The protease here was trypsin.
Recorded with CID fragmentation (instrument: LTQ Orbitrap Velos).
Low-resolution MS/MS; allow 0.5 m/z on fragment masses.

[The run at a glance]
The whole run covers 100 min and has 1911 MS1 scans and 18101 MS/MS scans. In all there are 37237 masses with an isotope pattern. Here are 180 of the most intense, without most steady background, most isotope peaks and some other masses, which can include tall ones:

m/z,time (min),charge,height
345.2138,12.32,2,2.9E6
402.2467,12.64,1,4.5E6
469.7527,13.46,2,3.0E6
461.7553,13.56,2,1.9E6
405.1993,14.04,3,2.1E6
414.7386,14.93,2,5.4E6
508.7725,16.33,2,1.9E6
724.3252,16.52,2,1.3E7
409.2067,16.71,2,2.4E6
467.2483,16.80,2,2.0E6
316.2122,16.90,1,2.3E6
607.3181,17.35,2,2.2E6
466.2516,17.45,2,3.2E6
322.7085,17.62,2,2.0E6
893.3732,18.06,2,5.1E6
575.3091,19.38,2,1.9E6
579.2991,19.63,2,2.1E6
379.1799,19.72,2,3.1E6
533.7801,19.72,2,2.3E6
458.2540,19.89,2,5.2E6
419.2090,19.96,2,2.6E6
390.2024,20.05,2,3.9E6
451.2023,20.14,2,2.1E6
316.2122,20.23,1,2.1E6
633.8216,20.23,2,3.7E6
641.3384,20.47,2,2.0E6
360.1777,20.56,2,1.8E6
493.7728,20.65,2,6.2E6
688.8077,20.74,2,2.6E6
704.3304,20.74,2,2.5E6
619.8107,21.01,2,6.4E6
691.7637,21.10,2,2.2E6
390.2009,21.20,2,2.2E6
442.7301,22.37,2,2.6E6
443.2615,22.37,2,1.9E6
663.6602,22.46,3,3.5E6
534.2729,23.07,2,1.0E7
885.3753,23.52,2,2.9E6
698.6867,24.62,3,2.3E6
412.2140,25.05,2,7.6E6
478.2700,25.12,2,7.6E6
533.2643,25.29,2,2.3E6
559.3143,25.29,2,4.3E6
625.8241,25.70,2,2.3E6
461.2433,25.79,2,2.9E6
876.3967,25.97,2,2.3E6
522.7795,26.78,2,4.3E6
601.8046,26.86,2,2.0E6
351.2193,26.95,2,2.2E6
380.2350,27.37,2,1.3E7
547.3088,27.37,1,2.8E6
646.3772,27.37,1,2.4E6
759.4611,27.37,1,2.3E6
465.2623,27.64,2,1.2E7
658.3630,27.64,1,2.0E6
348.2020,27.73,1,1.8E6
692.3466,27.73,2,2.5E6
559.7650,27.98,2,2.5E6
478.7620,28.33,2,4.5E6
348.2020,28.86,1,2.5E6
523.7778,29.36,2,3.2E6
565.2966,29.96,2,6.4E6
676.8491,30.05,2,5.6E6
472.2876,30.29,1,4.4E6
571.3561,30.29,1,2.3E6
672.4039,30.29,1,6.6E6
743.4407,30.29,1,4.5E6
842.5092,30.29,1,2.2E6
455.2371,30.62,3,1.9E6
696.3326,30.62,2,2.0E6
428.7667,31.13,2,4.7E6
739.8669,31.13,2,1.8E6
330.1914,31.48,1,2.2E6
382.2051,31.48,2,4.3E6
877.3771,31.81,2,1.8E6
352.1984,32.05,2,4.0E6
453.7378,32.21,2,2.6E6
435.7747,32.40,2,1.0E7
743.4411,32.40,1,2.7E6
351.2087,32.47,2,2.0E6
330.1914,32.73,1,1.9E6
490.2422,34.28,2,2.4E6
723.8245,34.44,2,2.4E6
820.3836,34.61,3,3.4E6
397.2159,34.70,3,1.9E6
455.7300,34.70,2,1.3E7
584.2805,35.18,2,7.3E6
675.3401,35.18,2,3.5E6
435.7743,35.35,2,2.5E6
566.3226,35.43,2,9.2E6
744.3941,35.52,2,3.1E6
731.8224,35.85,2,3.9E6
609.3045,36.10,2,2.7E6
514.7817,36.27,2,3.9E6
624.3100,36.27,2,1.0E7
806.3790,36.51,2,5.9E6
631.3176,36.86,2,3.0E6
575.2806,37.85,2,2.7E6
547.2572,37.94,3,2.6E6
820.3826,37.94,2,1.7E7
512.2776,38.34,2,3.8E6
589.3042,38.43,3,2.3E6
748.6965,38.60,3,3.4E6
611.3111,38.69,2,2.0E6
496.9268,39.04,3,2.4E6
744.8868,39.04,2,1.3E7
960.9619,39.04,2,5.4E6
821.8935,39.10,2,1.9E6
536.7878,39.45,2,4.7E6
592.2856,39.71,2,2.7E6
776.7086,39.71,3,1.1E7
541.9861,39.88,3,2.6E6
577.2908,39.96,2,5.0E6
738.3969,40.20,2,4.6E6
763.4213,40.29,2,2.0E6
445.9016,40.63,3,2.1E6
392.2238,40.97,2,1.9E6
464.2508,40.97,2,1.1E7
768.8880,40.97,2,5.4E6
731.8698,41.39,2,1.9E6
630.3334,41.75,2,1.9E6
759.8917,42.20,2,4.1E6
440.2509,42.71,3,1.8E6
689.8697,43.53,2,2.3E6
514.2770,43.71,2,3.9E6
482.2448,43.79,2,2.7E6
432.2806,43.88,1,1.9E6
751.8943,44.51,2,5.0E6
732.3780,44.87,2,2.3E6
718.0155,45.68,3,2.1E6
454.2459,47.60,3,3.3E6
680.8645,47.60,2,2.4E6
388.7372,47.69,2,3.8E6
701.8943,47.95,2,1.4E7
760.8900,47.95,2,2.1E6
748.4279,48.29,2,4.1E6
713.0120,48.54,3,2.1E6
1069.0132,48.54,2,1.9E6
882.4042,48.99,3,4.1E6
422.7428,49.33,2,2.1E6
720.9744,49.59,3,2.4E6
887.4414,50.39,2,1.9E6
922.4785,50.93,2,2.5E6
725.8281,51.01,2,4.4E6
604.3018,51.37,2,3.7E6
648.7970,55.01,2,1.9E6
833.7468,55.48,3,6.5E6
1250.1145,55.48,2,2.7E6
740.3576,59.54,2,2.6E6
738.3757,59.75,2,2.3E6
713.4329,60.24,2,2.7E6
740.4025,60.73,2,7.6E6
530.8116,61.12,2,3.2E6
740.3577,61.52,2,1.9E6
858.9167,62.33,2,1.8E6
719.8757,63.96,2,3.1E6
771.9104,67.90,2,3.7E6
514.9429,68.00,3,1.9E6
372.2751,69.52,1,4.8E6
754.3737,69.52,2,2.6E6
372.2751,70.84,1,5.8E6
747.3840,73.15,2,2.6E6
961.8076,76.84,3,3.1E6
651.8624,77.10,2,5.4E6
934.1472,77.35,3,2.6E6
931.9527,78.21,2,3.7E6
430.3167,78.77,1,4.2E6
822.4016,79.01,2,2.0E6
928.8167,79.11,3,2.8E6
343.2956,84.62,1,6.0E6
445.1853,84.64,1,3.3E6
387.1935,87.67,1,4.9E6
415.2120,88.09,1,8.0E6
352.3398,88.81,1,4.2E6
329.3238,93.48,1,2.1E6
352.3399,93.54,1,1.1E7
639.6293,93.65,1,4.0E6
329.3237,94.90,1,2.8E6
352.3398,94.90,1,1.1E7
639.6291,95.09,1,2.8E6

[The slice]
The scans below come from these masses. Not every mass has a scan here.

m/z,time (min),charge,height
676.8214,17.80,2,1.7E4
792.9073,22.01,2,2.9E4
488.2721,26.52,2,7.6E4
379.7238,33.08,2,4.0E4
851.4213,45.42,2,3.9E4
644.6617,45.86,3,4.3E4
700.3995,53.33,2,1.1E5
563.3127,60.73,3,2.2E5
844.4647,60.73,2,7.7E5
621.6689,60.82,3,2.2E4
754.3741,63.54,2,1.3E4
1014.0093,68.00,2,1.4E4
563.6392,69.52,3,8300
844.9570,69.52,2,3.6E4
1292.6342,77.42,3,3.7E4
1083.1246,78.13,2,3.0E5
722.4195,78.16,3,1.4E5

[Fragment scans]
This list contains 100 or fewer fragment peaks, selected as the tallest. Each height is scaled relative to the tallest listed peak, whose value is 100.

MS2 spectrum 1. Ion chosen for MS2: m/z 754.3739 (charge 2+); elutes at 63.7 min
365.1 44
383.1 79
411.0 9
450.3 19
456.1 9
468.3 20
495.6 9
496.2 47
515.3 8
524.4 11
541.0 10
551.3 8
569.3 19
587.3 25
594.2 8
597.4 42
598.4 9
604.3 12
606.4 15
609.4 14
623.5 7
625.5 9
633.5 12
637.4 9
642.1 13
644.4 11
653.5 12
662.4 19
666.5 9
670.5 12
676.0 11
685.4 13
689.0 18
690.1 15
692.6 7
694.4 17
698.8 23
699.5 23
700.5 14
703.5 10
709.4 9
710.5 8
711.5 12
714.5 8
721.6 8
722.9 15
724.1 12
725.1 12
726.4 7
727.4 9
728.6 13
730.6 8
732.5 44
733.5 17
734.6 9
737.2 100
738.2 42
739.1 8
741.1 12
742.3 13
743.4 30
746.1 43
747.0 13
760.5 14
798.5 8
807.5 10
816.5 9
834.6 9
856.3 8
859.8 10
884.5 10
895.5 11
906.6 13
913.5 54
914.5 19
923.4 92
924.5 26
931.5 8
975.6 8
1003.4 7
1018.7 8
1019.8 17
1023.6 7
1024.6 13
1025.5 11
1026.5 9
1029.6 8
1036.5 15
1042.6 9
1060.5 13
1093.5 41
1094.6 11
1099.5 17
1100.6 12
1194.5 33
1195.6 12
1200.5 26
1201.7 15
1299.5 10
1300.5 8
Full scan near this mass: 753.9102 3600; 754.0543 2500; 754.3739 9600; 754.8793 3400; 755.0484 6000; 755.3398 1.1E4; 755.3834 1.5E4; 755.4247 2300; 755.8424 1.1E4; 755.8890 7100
Explained peaks: no ion series assigned
Possible peptides: not identified

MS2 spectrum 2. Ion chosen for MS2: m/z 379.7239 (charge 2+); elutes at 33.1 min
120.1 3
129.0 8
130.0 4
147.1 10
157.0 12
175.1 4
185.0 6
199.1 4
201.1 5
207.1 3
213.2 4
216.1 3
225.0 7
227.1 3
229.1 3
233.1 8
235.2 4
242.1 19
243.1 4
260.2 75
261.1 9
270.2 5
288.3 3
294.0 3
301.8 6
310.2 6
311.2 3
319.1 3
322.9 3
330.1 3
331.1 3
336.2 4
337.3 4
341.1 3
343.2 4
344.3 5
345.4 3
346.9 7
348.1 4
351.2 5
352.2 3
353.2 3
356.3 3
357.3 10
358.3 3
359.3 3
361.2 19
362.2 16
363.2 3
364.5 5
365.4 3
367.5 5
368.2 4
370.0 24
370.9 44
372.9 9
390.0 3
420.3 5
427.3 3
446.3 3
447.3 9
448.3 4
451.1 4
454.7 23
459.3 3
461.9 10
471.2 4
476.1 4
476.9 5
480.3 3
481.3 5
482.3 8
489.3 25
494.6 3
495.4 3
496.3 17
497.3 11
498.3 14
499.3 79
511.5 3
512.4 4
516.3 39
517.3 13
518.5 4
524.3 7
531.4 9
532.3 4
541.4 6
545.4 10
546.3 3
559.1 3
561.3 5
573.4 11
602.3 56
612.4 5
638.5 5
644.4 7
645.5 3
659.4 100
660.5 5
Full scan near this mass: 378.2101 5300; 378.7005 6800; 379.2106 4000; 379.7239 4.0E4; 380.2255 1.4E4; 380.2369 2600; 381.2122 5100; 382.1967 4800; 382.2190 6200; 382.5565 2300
Explained peaks: no ion series assigned
Possible peptides: unidentified

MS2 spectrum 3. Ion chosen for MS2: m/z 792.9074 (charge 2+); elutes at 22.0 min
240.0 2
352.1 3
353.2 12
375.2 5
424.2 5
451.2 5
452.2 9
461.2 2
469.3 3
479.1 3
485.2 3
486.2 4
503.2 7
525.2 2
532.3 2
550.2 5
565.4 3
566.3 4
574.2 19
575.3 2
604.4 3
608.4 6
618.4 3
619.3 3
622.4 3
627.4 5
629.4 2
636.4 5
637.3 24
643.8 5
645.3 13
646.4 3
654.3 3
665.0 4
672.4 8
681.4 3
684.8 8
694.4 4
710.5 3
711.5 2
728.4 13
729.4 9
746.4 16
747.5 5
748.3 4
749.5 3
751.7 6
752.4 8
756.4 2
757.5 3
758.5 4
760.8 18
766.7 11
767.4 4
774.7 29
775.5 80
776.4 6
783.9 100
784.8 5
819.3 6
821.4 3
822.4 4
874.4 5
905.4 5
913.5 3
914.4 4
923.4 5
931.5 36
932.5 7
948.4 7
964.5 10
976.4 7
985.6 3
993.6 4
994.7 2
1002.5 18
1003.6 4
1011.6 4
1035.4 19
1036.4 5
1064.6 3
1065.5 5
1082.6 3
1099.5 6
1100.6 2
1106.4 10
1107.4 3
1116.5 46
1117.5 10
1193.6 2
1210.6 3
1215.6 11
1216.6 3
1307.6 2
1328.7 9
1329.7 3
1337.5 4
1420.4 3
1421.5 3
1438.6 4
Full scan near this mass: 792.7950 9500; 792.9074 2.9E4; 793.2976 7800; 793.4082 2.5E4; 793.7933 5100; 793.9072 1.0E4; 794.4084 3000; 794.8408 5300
Explained peaks:
y_3 +NNK	375.2
y_4 +Q	503.2
y_5 +A	574.2
y_6 +A	645.3
y_7 +T	746.4
y_8 +Q	874.4
y_9 +G	931.5
y_10 +A	1002.5
y_11 +N	1116.5
y_12 +V	1215.6
y_13 +L	1328.7
b_4	469.3
b_6 +NA	654.3
b_10	1011.6
b_11 +A	1082.6
b_12 +Q	1210.6
y_4-H2O	485.2
y_4-NH3	486.2
y_6-H2O	627.4
y_7-H2O	728.4
y_9-H2O	913.5
y_9-NH3	914.4
y_11-NH3	1099.5
b_2-NH3	240.0
b_3-H2O	352.1
b_3-NH3	353.2
b_4-H2O	451.2
b_4-NH3	452.2
b_5-H2O	565.4
b_5-NH3	566.3
b_6-H2O	636.4
b_6-NH3	637.3
b_7-NH3	694.4
b_8-H2O	821.4
b_8-NH3	822.4
b_9-NH3	923.4
b_11-H2O	1064.6
b_11-NH3	1065.5
b_12-NH3	1193.6
b_13-NH3	1307.6
prec-H2O²⁺	783.9
y_5 isotope	575.3
y_6 isotope	646.4
y_7 isotope	747.5
y_9 isotope	932.5
y_10 isotope	1003.6
y_11-NH3 isotope	1100.6
y_11 isotope	1117.5
y_12 isotope	1216.6
y_13 isotope	1329.7
Possible peptides:
1. QQLVNAGQTAAQNNK, probability 0.99

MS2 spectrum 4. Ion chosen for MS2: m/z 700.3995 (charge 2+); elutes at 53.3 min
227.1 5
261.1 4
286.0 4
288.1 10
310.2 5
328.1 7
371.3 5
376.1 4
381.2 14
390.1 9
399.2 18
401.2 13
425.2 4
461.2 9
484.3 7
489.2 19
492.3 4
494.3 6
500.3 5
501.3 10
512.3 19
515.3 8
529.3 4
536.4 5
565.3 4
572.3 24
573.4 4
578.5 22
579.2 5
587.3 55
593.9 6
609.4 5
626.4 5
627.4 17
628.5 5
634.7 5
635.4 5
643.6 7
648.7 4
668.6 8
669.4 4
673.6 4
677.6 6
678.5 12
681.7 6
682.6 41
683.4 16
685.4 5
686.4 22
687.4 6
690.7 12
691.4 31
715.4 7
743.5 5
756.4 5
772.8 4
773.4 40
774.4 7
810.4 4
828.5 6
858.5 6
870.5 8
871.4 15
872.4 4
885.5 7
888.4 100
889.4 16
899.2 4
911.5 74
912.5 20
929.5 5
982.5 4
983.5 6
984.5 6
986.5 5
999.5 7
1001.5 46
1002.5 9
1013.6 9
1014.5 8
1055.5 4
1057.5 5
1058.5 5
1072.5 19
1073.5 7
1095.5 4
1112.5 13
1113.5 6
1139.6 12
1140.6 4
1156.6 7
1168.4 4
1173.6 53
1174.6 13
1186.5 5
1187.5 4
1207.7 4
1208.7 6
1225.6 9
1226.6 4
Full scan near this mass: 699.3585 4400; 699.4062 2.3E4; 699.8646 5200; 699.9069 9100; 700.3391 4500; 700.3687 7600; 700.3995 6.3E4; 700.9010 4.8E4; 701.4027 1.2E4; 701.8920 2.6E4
Explained peaks: no ion series assigned
Possible peptides: unassigned

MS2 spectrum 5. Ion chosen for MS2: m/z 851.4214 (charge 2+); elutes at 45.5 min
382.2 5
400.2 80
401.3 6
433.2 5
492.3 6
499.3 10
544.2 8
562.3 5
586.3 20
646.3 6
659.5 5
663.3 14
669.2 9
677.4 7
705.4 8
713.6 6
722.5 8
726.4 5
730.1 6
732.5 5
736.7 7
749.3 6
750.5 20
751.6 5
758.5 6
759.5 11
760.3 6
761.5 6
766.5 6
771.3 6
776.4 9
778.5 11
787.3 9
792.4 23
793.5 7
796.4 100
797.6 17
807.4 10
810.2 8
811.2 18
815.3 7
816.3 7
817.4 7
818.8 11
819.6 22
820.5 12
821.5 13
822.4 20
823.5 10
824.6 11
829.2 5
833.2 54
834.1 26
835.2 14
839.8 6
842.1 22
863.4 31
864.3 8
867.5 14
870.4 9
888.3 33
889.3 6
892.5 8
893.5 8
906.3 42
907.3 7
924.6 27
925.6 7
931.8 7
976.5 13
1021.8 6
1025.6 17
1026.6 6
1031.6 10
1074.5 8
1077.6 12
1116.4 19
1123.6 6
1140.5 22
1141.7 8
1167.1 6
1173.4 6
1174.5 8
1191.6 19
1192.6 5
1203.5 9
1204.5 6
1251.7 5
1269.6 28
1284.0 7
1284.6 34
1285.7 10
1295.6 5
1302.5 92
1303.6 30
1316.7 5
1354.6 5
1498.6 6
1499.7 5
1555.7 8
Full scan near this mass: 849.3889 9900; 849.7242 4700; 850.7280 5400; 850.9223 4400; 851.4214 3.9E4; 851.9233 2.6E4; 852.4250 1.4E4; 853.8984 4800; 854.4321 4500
Explained peaks:
y_4	400.2
y_5 +V	499.3
y_6 +S	586.3
y_8 +PI	796.4
y_9 +A	867.5
y_10 +G	924.6
y_11 +T	1025.6
y_12 +D	1140.5
y_13 +E	1269.6
b_4	433.2
b_9	906.3
b_11 +PI	1116.4
b_12 +S	1203.5
b_13 +V	1302.5
b_15 +PV	1498.6
b_16 +G	1555.7
y_4-H2O	382.2
y_8-H2O	778.5
y_12-NH3	1123.6
y_13-H2O	1251.7
b_5-H2O	544.2
b_9-H2O	888.3
b_13-H2O	1284.6
y_4 isotope	401.3
y_8 isotope	797.6
b_9-H2O isotope	889.3
b_9 isotope	907.3
y_10 isotope	925.6
y_11 isotope	1026.6
y_12 isotope	1141.7
b_12 isotope	1204.5
b_13-H2O isotope	1285.7
b_13 isotope	1303.6
b_15 isotope	1499.7
Possible peptides:
1. GM(ox)EVEDTGAPISVPVGK, probability 0.99

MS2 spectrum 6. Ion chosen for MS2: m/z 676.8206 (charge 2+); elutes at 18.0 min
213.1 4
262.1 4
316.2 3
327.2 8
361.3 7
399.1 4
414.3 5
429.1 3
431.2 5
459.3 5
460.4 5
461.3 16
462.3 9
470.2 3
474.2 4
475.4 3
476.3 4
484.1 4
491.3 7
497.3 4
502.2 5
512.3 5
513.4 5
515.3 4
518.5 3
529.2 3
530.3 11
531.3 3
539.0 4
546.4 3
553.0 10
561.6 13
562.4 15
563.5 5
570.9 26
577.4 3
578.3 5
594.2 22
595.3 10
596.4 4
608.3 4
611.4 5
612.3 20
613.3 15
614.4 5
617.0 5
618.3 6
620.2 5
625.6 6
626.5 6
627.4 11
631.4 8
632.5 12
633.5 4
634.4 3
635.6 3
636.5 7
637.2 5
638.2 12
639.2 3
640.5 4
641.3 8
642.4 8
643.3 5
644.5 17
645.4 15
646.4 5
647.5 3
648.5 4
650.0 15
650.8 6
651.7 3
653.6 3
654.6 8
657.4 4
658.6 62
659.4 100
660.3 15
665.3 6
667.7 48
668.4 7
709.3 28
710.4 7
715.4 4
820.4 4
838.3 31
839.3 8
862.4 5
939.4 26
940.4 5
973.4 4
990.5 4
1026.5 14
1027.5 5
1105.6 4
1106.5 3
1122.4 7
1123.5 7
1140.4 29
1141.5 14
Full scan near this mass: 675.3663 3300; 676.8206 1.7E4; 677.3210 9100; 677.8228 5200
Explained peaks:
y_4	491.3
y_5 +M(ox)	638.2
y_6 +A	709.3
y_7 +E	838.3
y_8 +T	939.4
y_9 +S	1026.5
y_10 +N	1140.4
y_10²⁺	570.9
y_11²⁺ +I	627.4
b_2 +VI	213.1
b_3 +N	327.2
b_4 +S	414.3
b_5 +T	515.3
b_7 +EA	715.4
b_8 +M(ox)	862.4
b_10 +DQ	1105.6
y_4-NH3	474.2
y_7-H2O	820.4
y_8-H2O²⁺	461.3
y_10-NH3	1123.5
b_5-H2O	497.3
prec-H2O²⁺	667.7
y_5 isotope	639.2
y_6 isotope	710.4
y_7 isotope	839.3
y_8 isotope	940.4
y_9 isotope	1027.5
b_10 isotope	1106.5
y_10 isotope	1141.5
Possible peptides:
1. VINSTEAM(ox)DQTK, probability 0.99

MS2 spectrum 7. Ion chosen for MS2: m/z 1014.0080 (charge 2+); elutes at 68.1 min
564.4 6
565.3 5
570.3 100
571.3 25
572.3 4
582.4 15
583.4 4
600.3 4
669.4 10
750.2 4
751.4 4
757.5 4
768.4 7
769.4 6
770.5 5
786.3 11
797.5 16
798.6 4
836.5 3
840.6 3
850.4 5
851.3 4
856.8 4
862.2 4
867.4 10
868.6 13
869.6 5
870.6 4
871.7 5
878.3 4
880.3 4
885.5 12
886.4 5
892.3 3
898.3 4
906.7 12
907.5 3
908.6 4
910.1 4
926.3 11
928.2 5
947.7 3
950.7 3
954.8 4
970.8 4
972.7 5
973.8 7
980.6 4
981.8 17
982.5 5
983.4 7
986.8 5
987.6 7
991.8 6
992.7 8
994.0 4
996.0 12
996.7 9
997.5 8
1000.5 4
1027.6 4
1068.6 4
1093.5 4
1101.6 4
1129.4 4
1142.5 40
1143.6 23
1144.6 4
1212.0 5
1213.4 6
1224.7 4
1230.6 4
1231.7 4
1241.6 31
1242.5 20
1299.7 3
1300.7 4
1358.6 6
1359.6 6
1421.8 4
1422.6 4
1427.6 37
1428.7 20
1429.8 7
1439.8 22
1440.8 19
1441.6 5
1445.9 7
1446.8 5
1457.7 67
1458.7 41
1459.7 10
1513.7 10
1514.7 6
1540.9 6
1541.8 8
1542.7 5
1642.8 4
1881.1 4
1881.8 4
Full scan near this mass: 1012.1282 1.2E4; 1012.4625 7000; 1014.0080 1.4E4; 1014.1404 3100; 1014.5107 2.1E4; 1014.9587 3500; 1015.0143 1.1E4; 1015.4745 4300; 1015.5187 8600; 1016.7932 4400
Explained peaks:
y_4	570.3
y_5 +V	669.4
y_6 +Q	797.5
y_7 +E	926.3
y_8 +T	1027.6
y_9 +D	1142.5
y_10 +V	1241.6
y_11 +W	1427.6
y_12 +L	1540.9
b_6	600.3
b_7 +W	786.3
b_8 +V	885.5
b_9 +D	1000.5
b_10 +T	1101.6
b_11 +E	1230.6
b_12 +Q	1358.6
b_13 +V	1457.7
b_6-H2O	582.4
b_7-H2O	768.4
b_8-H2O	867.4
b_9-H2O	982.5
b_9-NH3	983.4
b_13-H2O	1439.8
y_4 isotope	571.3
y_6 isotope	798.6
b_8 isotope	886.4
y_9 isotope	1143.6
y_10 isotope	1242.5
b_12 isotope	1359.6
y_11 isotope	1428.7
b_13-H2O isotope	1440.8
b_13 isotope	1458.7
Possible peptides:
1. SANLTLWVDTEQVPYYK, probability 0.99

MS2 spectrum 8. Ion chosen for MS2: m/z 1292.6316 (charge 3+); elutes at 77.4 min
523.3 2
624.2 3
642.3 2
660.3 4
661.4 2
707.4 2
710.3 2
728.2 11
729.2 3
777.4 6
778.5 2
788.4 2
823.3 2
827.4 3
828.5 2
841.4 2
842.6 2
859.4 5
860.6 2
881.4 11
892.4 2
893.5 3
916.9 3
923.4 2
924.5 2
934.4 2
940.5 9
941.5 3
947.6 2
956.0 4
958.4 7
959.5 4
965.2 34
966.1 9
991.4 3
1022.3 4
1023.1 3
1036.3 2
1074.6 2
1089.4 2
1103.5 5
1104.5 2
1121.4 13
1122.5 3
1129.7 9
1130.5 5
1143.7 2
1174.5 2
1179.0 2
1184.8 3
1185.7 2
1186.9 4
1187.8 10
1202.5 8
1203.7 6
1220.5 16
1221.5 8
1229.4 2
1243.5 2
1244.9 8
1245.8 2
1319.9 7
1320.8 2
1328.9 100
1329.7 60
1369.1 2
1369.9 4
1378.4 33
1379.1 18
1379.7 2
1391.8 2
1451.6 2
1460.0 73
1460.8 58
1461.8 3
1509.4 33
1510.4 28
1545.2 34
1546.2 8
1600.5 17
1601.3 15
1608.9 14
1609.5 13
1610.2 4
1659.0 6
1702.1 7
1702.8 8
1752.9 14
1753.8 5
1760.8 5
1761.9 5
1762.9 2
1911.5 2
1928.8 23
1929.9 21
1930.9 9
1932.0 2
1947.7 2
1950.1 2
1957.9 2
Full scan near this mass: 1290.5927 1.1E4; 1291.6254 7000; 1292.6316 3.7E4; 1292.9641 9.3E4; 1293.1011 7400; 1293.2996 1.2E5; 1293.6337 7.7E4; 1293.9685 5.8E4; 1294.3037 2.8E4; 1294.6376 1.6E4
Explained peaks:
y_7	777.4
y_8 +D	892.4
y_16	1760.8
y_16²⁺	881.4
y_18 +PA	1928.8
y_18²⁺	965.2
y_19²⁺ +D	1022.3
y_21²⁺ +LT	1129.7
y_22²⁺ +D	1186.9
y_25²⁺ +PAD	1328.9
y_26²⁺ +V	1378.4
y_27²⁺ +Y	1460.0
y_28²⁺ +V	1509.4
y_29²⁺ +A	1545.2
y_30²⁺ +Q	1608.9
b_7	660.3
b_8 +Q	788.4
b_9 +A	859.4
b_10 +V	958.4
b_11 +Y	1121.4
b_12 +V	1220.5
b_19	1947.7
b_9-H2O	841.4
b_10-H2O	940.5
b_11-H2O	1103.5
b_12-H2O	1202.5
b_16-H2O or y_30-NH3²⁺	1600.5
b_7 isotope	661.4
y_7 isotope	778.5
b_9 isotope	860.6
b_10-H2O isotope	941.5
b_10 isotope	959.5
b_11-H2O isotope	1104.5
b_11 isotope	1122.5
b_12-H2O isotope	1203.7
b_12 isotope	1221.5
y_16 isotope	1761.9
y_18 isotope	1929.9
Possible peptides:
1. N(deam)GSITSVQAVYVPADDLTDPAPATTFTHLDATTELSR, probability 0.70
2. NGSITSVQ(deam)AVYVPADDLTDPAPATTFTHLDATTELSR, probability 0.15
The site of the modification is ambiguous.

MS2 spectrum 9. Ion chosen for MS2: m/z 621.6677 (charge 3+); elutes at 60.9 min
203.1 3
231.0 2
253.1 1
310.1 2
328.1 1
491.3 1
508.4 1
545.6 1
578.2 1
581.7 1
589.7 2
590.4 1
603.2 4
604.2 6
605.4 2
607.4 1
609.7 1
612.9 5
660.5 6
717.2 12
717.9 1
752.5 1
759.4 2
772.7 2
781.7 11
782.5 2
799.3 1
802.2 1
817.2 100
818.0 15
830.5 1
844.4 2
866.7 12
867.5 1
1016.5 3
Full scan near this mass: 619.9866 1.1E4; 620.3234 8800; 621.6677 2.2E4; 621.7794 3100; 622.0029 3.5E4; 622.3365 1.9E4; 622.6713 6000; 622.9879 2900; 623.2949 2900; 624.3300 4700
Explained peaks:
y_5	604.2
y_6 +L	717.2
y_10²⁺	603.2
y_13²⁺ +DLE	781.7
y_14²⁺ +A	817.2
y_15²⁺ +V	866.7
b_2 +MV	231.0
a_2	203.1
y_5 isotope	605.4
Possible peptides:
1. MVADLENPYILITDKK, probability 0.99

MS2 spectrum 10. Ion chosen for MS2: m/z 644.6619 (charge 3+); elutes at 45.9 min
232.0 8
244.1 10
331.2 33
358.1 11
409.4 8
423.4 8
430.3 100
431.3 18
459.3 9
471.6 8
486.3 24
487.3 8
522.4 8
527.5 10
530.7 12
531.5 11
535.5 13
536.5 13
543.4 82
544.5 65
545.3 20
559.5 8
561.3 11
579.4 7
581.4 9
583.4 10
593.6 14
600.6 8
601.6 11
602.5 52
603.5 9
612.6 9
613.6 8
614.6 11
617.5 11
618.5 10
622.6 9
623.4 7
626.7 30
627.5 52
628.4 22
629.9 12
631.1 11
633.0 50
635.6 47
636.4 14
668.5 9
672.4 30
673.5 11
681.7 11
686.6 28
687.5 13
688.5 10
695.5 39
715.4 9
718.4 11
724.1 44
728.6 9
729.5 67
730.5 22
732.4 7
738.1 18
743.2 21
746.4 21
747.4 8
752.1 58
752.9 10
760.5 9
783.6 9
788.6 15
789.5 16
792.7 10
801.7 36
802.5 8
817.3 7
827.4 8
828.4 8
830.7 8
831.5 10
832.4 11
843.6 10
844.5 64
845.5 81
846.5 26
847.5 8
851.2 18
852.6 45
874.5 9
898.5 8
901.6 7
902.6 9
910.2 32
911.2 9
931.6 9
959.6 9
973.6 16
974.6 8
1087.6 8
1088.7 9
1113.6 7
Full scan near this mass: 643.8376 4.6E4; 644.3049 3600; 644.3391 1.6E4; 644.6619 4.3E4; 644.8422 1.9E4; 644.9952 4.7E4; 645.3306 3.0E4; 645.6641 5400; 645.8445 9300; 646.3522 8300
Explained peaks:
y_2 +GR	232.0
y_3 +V	331.2
y_4 +V	430.3
y_5 +I	543.4
y_6 +E	672.4
y_7 +G	729.5
y_8 +D	844.5
y_9 +E	973.6
y_10 +N	1087.6
y_13²⁺ +PYV	724.1
y_14²⁺ +E	788.6
y_15²⁺ +K	852.6
y_16²⁺ +D	910.2
b_4	486.3
b_5 +P	583.4
b_6 +Y	746.4
b_7 +V	845.5
b_8 +N	959.6
b_10²⁺ +ED	602.5
b_12²⁺ +GE	695.5
b_13²⁺ +I	752.1
b_14²⁺ +V	801.7
b_15²⁺ +V	851.2
b_7-NH3	828.4
a_6	718.4
y_4 isotope	431.3
y_6 isotope	673.5
y_7 isotope	730.5
b_6 isotope	747.4
b_7 isotope	846.5
y_9 isotope	974.6
Possible peptides:
1. IDKEPYVNEDGEIVVGR, probability 0.99

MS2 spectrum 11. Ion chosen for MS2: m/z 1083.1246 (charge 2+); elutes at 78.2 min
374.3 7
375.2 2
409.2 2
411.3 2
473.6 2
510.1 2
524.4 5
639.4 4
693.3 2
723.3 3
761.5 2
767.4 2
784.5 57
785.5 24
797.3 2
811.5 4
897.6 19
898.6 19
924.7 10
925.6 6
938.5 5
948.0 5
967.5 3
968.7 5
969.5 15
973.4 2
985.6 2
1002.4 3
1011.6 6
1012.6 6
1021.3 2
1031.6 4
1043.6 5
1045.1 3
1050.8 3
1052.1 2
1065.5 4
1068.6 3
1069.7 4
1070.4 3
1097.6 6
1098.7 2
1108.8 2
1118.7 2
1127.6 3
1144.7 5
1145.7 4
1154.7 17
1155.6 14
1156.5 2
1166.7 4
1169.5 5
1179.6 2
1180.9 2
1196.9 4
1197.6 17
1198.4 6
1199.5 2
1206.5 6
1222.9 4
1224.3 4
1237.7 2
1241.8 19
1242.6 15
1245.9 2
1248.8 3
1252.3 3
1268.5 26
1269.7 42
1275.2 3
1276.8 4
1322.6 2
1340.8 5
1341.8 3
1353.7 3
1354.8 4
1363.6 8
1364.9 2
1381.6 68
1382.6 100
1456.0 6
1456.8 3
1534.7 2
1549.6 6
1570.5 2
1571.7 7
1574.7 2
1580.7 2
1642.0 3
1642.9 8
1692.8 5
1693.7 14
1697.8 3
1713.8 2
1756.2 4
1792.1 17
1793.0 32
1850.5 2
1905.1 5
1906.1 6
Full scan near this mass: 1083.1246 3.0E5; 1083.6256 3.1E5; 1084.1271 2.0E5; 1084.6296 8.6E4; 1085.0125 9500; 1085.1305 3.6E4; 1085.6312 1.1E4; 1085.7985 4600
Explained peaks:
y_3 +LNK	374.3
y_7	784.5
y_8 +L	897.6
y_9 +A	968.7
y_10 +E	1097.6
y_11 +G	1154.7
y_12 +S	1241.8
y_13 +V	1340.8
y_14 +D	1456.0
y_16 +AD	1642.0
b_4	411.3
b_5 +I	524.4
b_9	924.7
b_10 +S	1011.6
b_11 +G	1068.6
b_12 +E	1197.6
b_13 +A	1268.5
b_14 +L	1381.6
b_18	1792.1
b_19 +L	1905.1
b_11-H2O	1050.8
b_12-H2O	1179.6
b_14-H2O	1363.6
y_3 isotope	375.2
y_7 isotope	785.5
b_9 isotope	925.6
y_10 isotope	1098.7
y_11 isotope	1155.6
y_13 isotope	1341.8
y_14 isotope	1456.8
b_19 isotope	1906.1
Possible peptides:
1. ALLIIADDVSGEALPTLVLNK, probability 0.99

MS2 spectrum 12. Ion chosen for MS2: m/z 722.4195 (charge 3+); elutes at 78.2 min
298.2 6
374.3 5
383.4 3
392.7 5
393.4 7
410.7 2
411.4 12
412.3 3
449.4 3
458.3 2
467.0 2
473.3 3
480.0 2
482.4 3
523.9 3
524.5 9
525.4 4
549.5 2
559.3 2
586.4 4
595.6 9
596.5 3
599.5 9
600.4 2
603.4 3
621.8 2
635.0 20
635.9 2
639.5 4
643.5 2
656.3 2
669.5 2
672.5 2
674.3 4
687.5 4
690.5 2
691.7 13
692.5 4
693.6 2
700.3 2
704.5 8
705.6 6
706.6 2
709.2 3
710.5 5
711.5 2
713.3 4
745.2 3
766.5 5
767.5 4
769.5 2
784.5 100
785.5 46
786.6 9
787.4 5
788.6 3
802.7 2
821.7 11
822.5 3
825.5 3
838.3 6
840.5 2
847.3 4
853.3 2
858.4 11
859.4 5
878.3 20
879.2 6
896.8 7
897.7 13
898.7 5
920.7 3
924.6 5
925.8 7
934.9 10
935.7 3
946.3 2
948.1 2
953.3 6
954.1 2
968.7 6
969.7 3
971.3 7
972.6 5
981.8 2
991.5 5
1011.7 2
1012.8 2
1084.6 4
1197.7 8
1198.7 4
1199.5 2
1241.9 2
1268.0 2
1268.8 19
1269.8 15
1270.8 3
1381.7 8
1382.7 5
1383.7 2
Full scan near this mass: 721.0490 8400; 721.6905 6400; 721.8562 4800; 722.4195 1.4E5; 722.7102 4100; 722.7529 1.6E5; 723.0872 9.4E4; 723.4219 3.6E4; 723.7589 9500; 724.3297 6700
Same neutral mass as scan 11, at another charge and at about the same time. Shared peaks include that scan's b_10, b_12, b_13, y_3, y_7, y_8, y_9 and y_12.
Explained peaks:
y_3 +LNK	374.3
y_4 +V	473.3
y_5 +L	586.4
y_6 +T	687.5
y_7 +P	784.5
y_8 +L	897.7
y_9 +A	968.7
y_12 +SGE	1241.9
y_16²⁺	821.7
y_17²⁺ +I	878.3
y_18²⁺ +I	934.9
b_4	411.4
b_5 +I	524.5
b_6 +A	595.6
b_7 +D	710.5
b_8 +D	825.5
b_9 +V	924.6
b_10 +S	1011.7
b_12 +GE	1197.7
b_12²⁺	599.5
b_13 +A	1268.8
b_13²⁺	635.0
b_14²⁺ +L	691.7
b_4 isotope	412.3
b_5 isotope	525.4
b_6 isotope	596.5
b_7 isotope	711.5
y_7 isotope	785.5
y_8 isotope	898.7
y_9 isotope	969.7
b_12 isotope	1198.7
b_13 isotope	1269.8
Possible peptides:
1. ALLIIADDVSGEALPTLVLNK, probability 0.99

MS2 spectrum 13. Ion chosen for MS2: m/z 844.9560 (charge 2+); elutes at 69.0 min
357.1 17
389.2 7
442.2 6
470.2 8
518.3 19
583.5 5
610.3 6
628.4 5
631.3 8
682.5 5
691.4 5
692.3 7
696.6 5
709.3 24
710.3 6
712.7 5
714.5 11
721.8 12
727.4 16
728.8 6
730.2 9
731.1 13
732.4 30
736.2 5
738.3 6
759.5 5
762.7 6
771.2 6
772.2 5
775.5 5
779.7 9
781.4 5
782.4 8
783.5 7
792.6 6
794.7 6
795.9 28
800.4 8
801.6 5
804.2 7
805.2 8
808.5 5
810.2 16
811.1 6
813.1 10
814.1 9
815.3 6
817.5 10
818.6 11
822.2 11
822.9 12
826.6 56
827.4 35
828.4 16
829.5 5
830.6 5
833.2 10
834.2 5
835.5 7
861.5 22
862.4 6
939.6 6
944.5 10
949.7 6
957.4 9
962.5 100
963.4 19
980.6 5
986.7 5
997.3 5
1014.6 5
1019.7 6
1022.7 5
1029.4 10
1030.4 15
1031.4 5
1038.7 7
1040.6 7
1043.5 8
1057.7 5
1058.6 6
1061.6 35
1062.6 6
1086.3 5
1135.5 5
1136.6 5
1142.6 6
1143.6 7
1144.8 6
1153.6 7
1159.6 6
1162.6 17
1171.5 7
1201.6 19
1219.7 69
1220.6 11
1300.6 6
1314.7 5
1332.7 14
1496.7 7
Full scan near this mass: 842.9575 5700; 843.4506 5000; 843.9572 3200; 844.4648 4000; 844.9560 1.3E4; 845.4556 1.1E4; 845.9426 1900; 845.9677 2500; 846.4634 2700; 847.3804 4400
Explained peaks:
y_3 +TIR	389.2
y_4 +E	518.3
y_5 +L	631.3
y_6 +T	732.4
y_7 +E	861.5
y_8 +T	962.5
y_9 +V	1061.6
y_10 +T	1162.6
y_11 +G	1219.7
y_12 +I	1332.7
y_13²⁺ +Q	731.1
b_3 +LN(deam)Q	357.1
b_4 +I	470.2
b_6 +GT	628.4
b_7 +V	727.4
b_9 +TE	957.4
b_10 +T	1058.6
b_11 +L	1171.5
b_12 +E	1300.6
y_8-H2O	944.5
y_9-H2O	1043.5
y_11-H2O	1201.6
y_12-H2O	1314.7
y_13-H2O²⁺	721.8
b_7-H2O	709.3
b_11-H2O	1153.6
b_14-H2O	1496.7
a_4	442.2
a_8	800.4
a_11	1143.6
y_7 isotope	862.4
y_8 isotope	963.4
y_9 isotope	1062.6
y_11 isotope	1220.6
Possible peptides:
1. LN(deam)QIGTVTETLETIR, probability 0.85
2. LNQ(deam)IGTVTETLETIR, probability 0.15
The site of the modification is ambiguous.

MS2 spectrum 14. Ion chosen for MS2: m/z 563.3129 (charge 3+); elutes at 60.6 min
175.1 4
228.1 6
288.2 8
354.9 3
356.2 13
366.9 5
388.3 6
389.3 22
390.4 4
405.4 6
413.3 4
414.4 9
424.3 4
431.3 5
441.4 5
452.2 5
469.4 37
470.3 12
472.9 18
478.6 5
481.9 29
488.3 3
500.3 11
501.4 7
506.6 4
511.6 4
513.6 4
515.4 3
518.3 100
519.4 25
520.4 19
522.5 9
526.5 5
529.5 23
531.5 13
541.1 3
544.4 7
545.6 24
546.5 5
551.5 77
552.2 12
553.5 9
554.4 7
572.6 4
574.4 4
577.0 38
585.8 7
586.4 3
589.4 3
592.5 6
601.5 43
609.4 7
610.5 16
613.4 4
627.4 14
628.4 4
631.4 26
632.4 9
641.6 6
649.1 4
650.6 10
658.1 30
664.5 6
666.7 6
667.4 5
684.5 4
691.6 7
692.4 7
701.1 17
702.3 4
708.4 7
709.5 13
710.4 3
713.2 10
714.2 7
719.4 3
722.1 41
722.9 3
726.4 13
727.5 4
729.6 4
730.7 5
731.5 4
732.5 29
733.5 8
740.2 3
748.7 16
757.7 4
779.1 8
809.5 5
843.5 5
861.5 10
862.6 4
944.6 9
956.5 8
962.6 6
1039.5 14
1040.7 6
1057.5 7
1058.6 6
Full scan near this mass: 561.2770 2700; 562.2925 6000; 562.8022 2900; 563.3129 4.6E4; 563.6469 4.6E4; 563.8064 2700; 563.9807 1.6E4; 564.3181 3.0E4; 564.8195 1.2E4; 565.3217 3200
Compared with scan 13, this peptide measures about 0.98 Da lighter. The peaks in common include scan 13's y_3, y_4, y_5, y_6, y_7 and y_8.
Explained peaks:
y_1 +R	175.1
y_2 +I	288.2
y_3 +T	389.3
y_4 +E	518.3
y_5 +L	631.4
y_6 +T	732.5
y_7 +E	861.5
y_7²⁺	431.3
y_8 +T	962.6
y_8²⁺	481.9
y_9²⁺ +V	531.5
y_11²⁺ +GT	610.5
b_2 +LN	228.1
b_3 +Q	356.2
b_4 +I	469.4
b_5 +G	526.5
b_6 +T	627.4
b_7 +V	726.4
b_8²⁺ +T	414.4
b_9 +E	956.5
b_10 +T	1057.5
b_10²⁺	529.5
b_12²⁺ +LE	650.6
b_13²⁺ +T	701.1
y_4-H2O	500.3
y_5-H2O	613.4
y_8-H2O	944.6
y_8-H2O²⁺	472.9
y_9-H2O²⁺	522.5
y_11-H2O²⁺	601.5
y_12-H2O²⁺	658.1
y_13-H2O²⁺	722.1
y_14-H2O²⁺	779.1
b_7-H2O	708.4
b_7-NH3	709.5
b_8-H2O	809.5
b_11-H2O²⁺	577.0
b_14-H2O²⁺	748.7
y_3 isotope	390.4
b_4 isotope	470.3
y_4 isotope	519.4
b_6 isotope	628.4
y_5 isotope	632.4
b_7-NH3 isotope	710.4
b_7 isotope	727.5
y_6 isotope	733.5
y_7 isotope	862.6
b_10 isotope	1058.6
Possible peptides:
1. LNQIGTVTETLETIR, probability 0.99

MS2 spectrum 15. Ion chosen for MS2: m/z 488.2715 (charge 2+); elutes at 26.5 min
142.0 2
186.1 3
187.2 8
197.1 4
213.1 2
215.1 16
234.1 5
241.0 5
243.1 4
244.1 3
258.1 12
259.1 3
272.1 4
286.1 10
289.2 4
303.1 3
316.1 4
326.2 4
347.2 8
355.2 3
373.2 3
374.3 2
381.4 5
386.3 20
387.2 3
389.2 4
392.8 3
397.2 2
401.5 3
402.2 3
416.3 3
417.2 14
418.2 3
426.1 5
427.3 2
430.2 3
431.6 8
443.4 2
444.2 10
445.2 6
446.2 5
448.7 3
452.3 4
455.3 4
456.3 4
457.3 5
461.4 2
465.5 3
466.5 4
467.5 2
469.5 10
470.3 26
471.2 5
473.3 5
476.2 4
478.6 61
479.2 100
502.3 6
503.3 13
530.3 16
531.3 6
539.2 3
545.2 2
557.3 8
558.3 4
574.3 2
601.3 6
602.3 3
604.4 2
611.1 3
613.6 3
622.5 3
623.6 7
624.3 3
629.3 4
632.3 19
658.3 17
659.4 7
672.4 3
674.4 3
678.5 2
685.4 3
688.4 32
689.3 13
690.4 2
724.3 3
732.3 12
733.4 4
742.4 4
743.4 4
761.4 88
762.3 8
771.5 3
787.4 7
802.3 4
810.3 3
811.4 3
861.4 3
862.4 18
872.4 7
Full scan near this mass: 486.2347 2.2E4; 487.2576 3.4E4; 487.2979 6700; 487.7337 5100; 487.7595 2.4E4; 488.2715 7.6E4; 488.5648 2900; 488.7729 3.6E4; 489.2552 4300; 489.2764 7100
Explained peaks:
y_2 +SK	234.1
y_3 +I	347.2
y_5 +GV	503.3
y_6 +E	632.3
y_7 +E	761.4
y_8 +T	862.4
y_8²⁺	431.6
b_2 +LT	215.1
b_4 +EE	473.3
b_5 +G	530.3
b_6 +V	629.3
b_7 +I	742.4
b_2-H2O	197.1
b_3-H2O	326.2
a_2	187.2
a_3	316.1
prec-H2O²⁺	479.2
b_5 isotope	531.3
y_7 isotope	762.3
Possible peptides:
1. LTEEGVISK, probability 0.99

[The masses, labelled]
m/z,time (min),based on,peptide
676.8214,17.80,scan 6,VINSTEAM(ox)DQTK
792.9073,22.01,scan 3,QQLVNAGQTAAQNNK
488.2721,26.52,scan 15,LTEEGVISK
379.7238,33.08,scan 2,unknown
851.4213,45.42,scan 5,GM(ox)EVEDTGAPISVPVGK
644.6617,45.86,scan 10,IDKEPYVNEDGEIVVGR
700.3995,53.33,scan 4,unknown
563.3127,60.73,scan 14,LNQIGTVTETLETIR
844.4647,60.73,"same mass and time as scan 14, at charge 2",LNQIGTVTETLETIR
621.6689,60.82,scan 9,MVADLENPYILITDKK
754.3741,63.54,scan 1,unknown
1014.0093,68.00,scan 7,SANLTLWVDTEQVPYYK
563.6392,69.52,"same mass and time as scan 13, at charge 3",LN(deam)QIGTVTETLETIR (site uncertain)
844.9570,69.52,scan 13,LN(deam)QIGTVTETLETIR (site uncertain)
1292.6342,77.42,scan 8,N(deam)GSITSVQAVYVPADDLTDPAPATTFTHLDATTELSR (site uncertain)
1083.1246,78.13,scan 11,ALLIIADDVSGEALPTLVLNK
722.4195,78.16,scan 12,ALLIIADDVSGEALPTLVLNK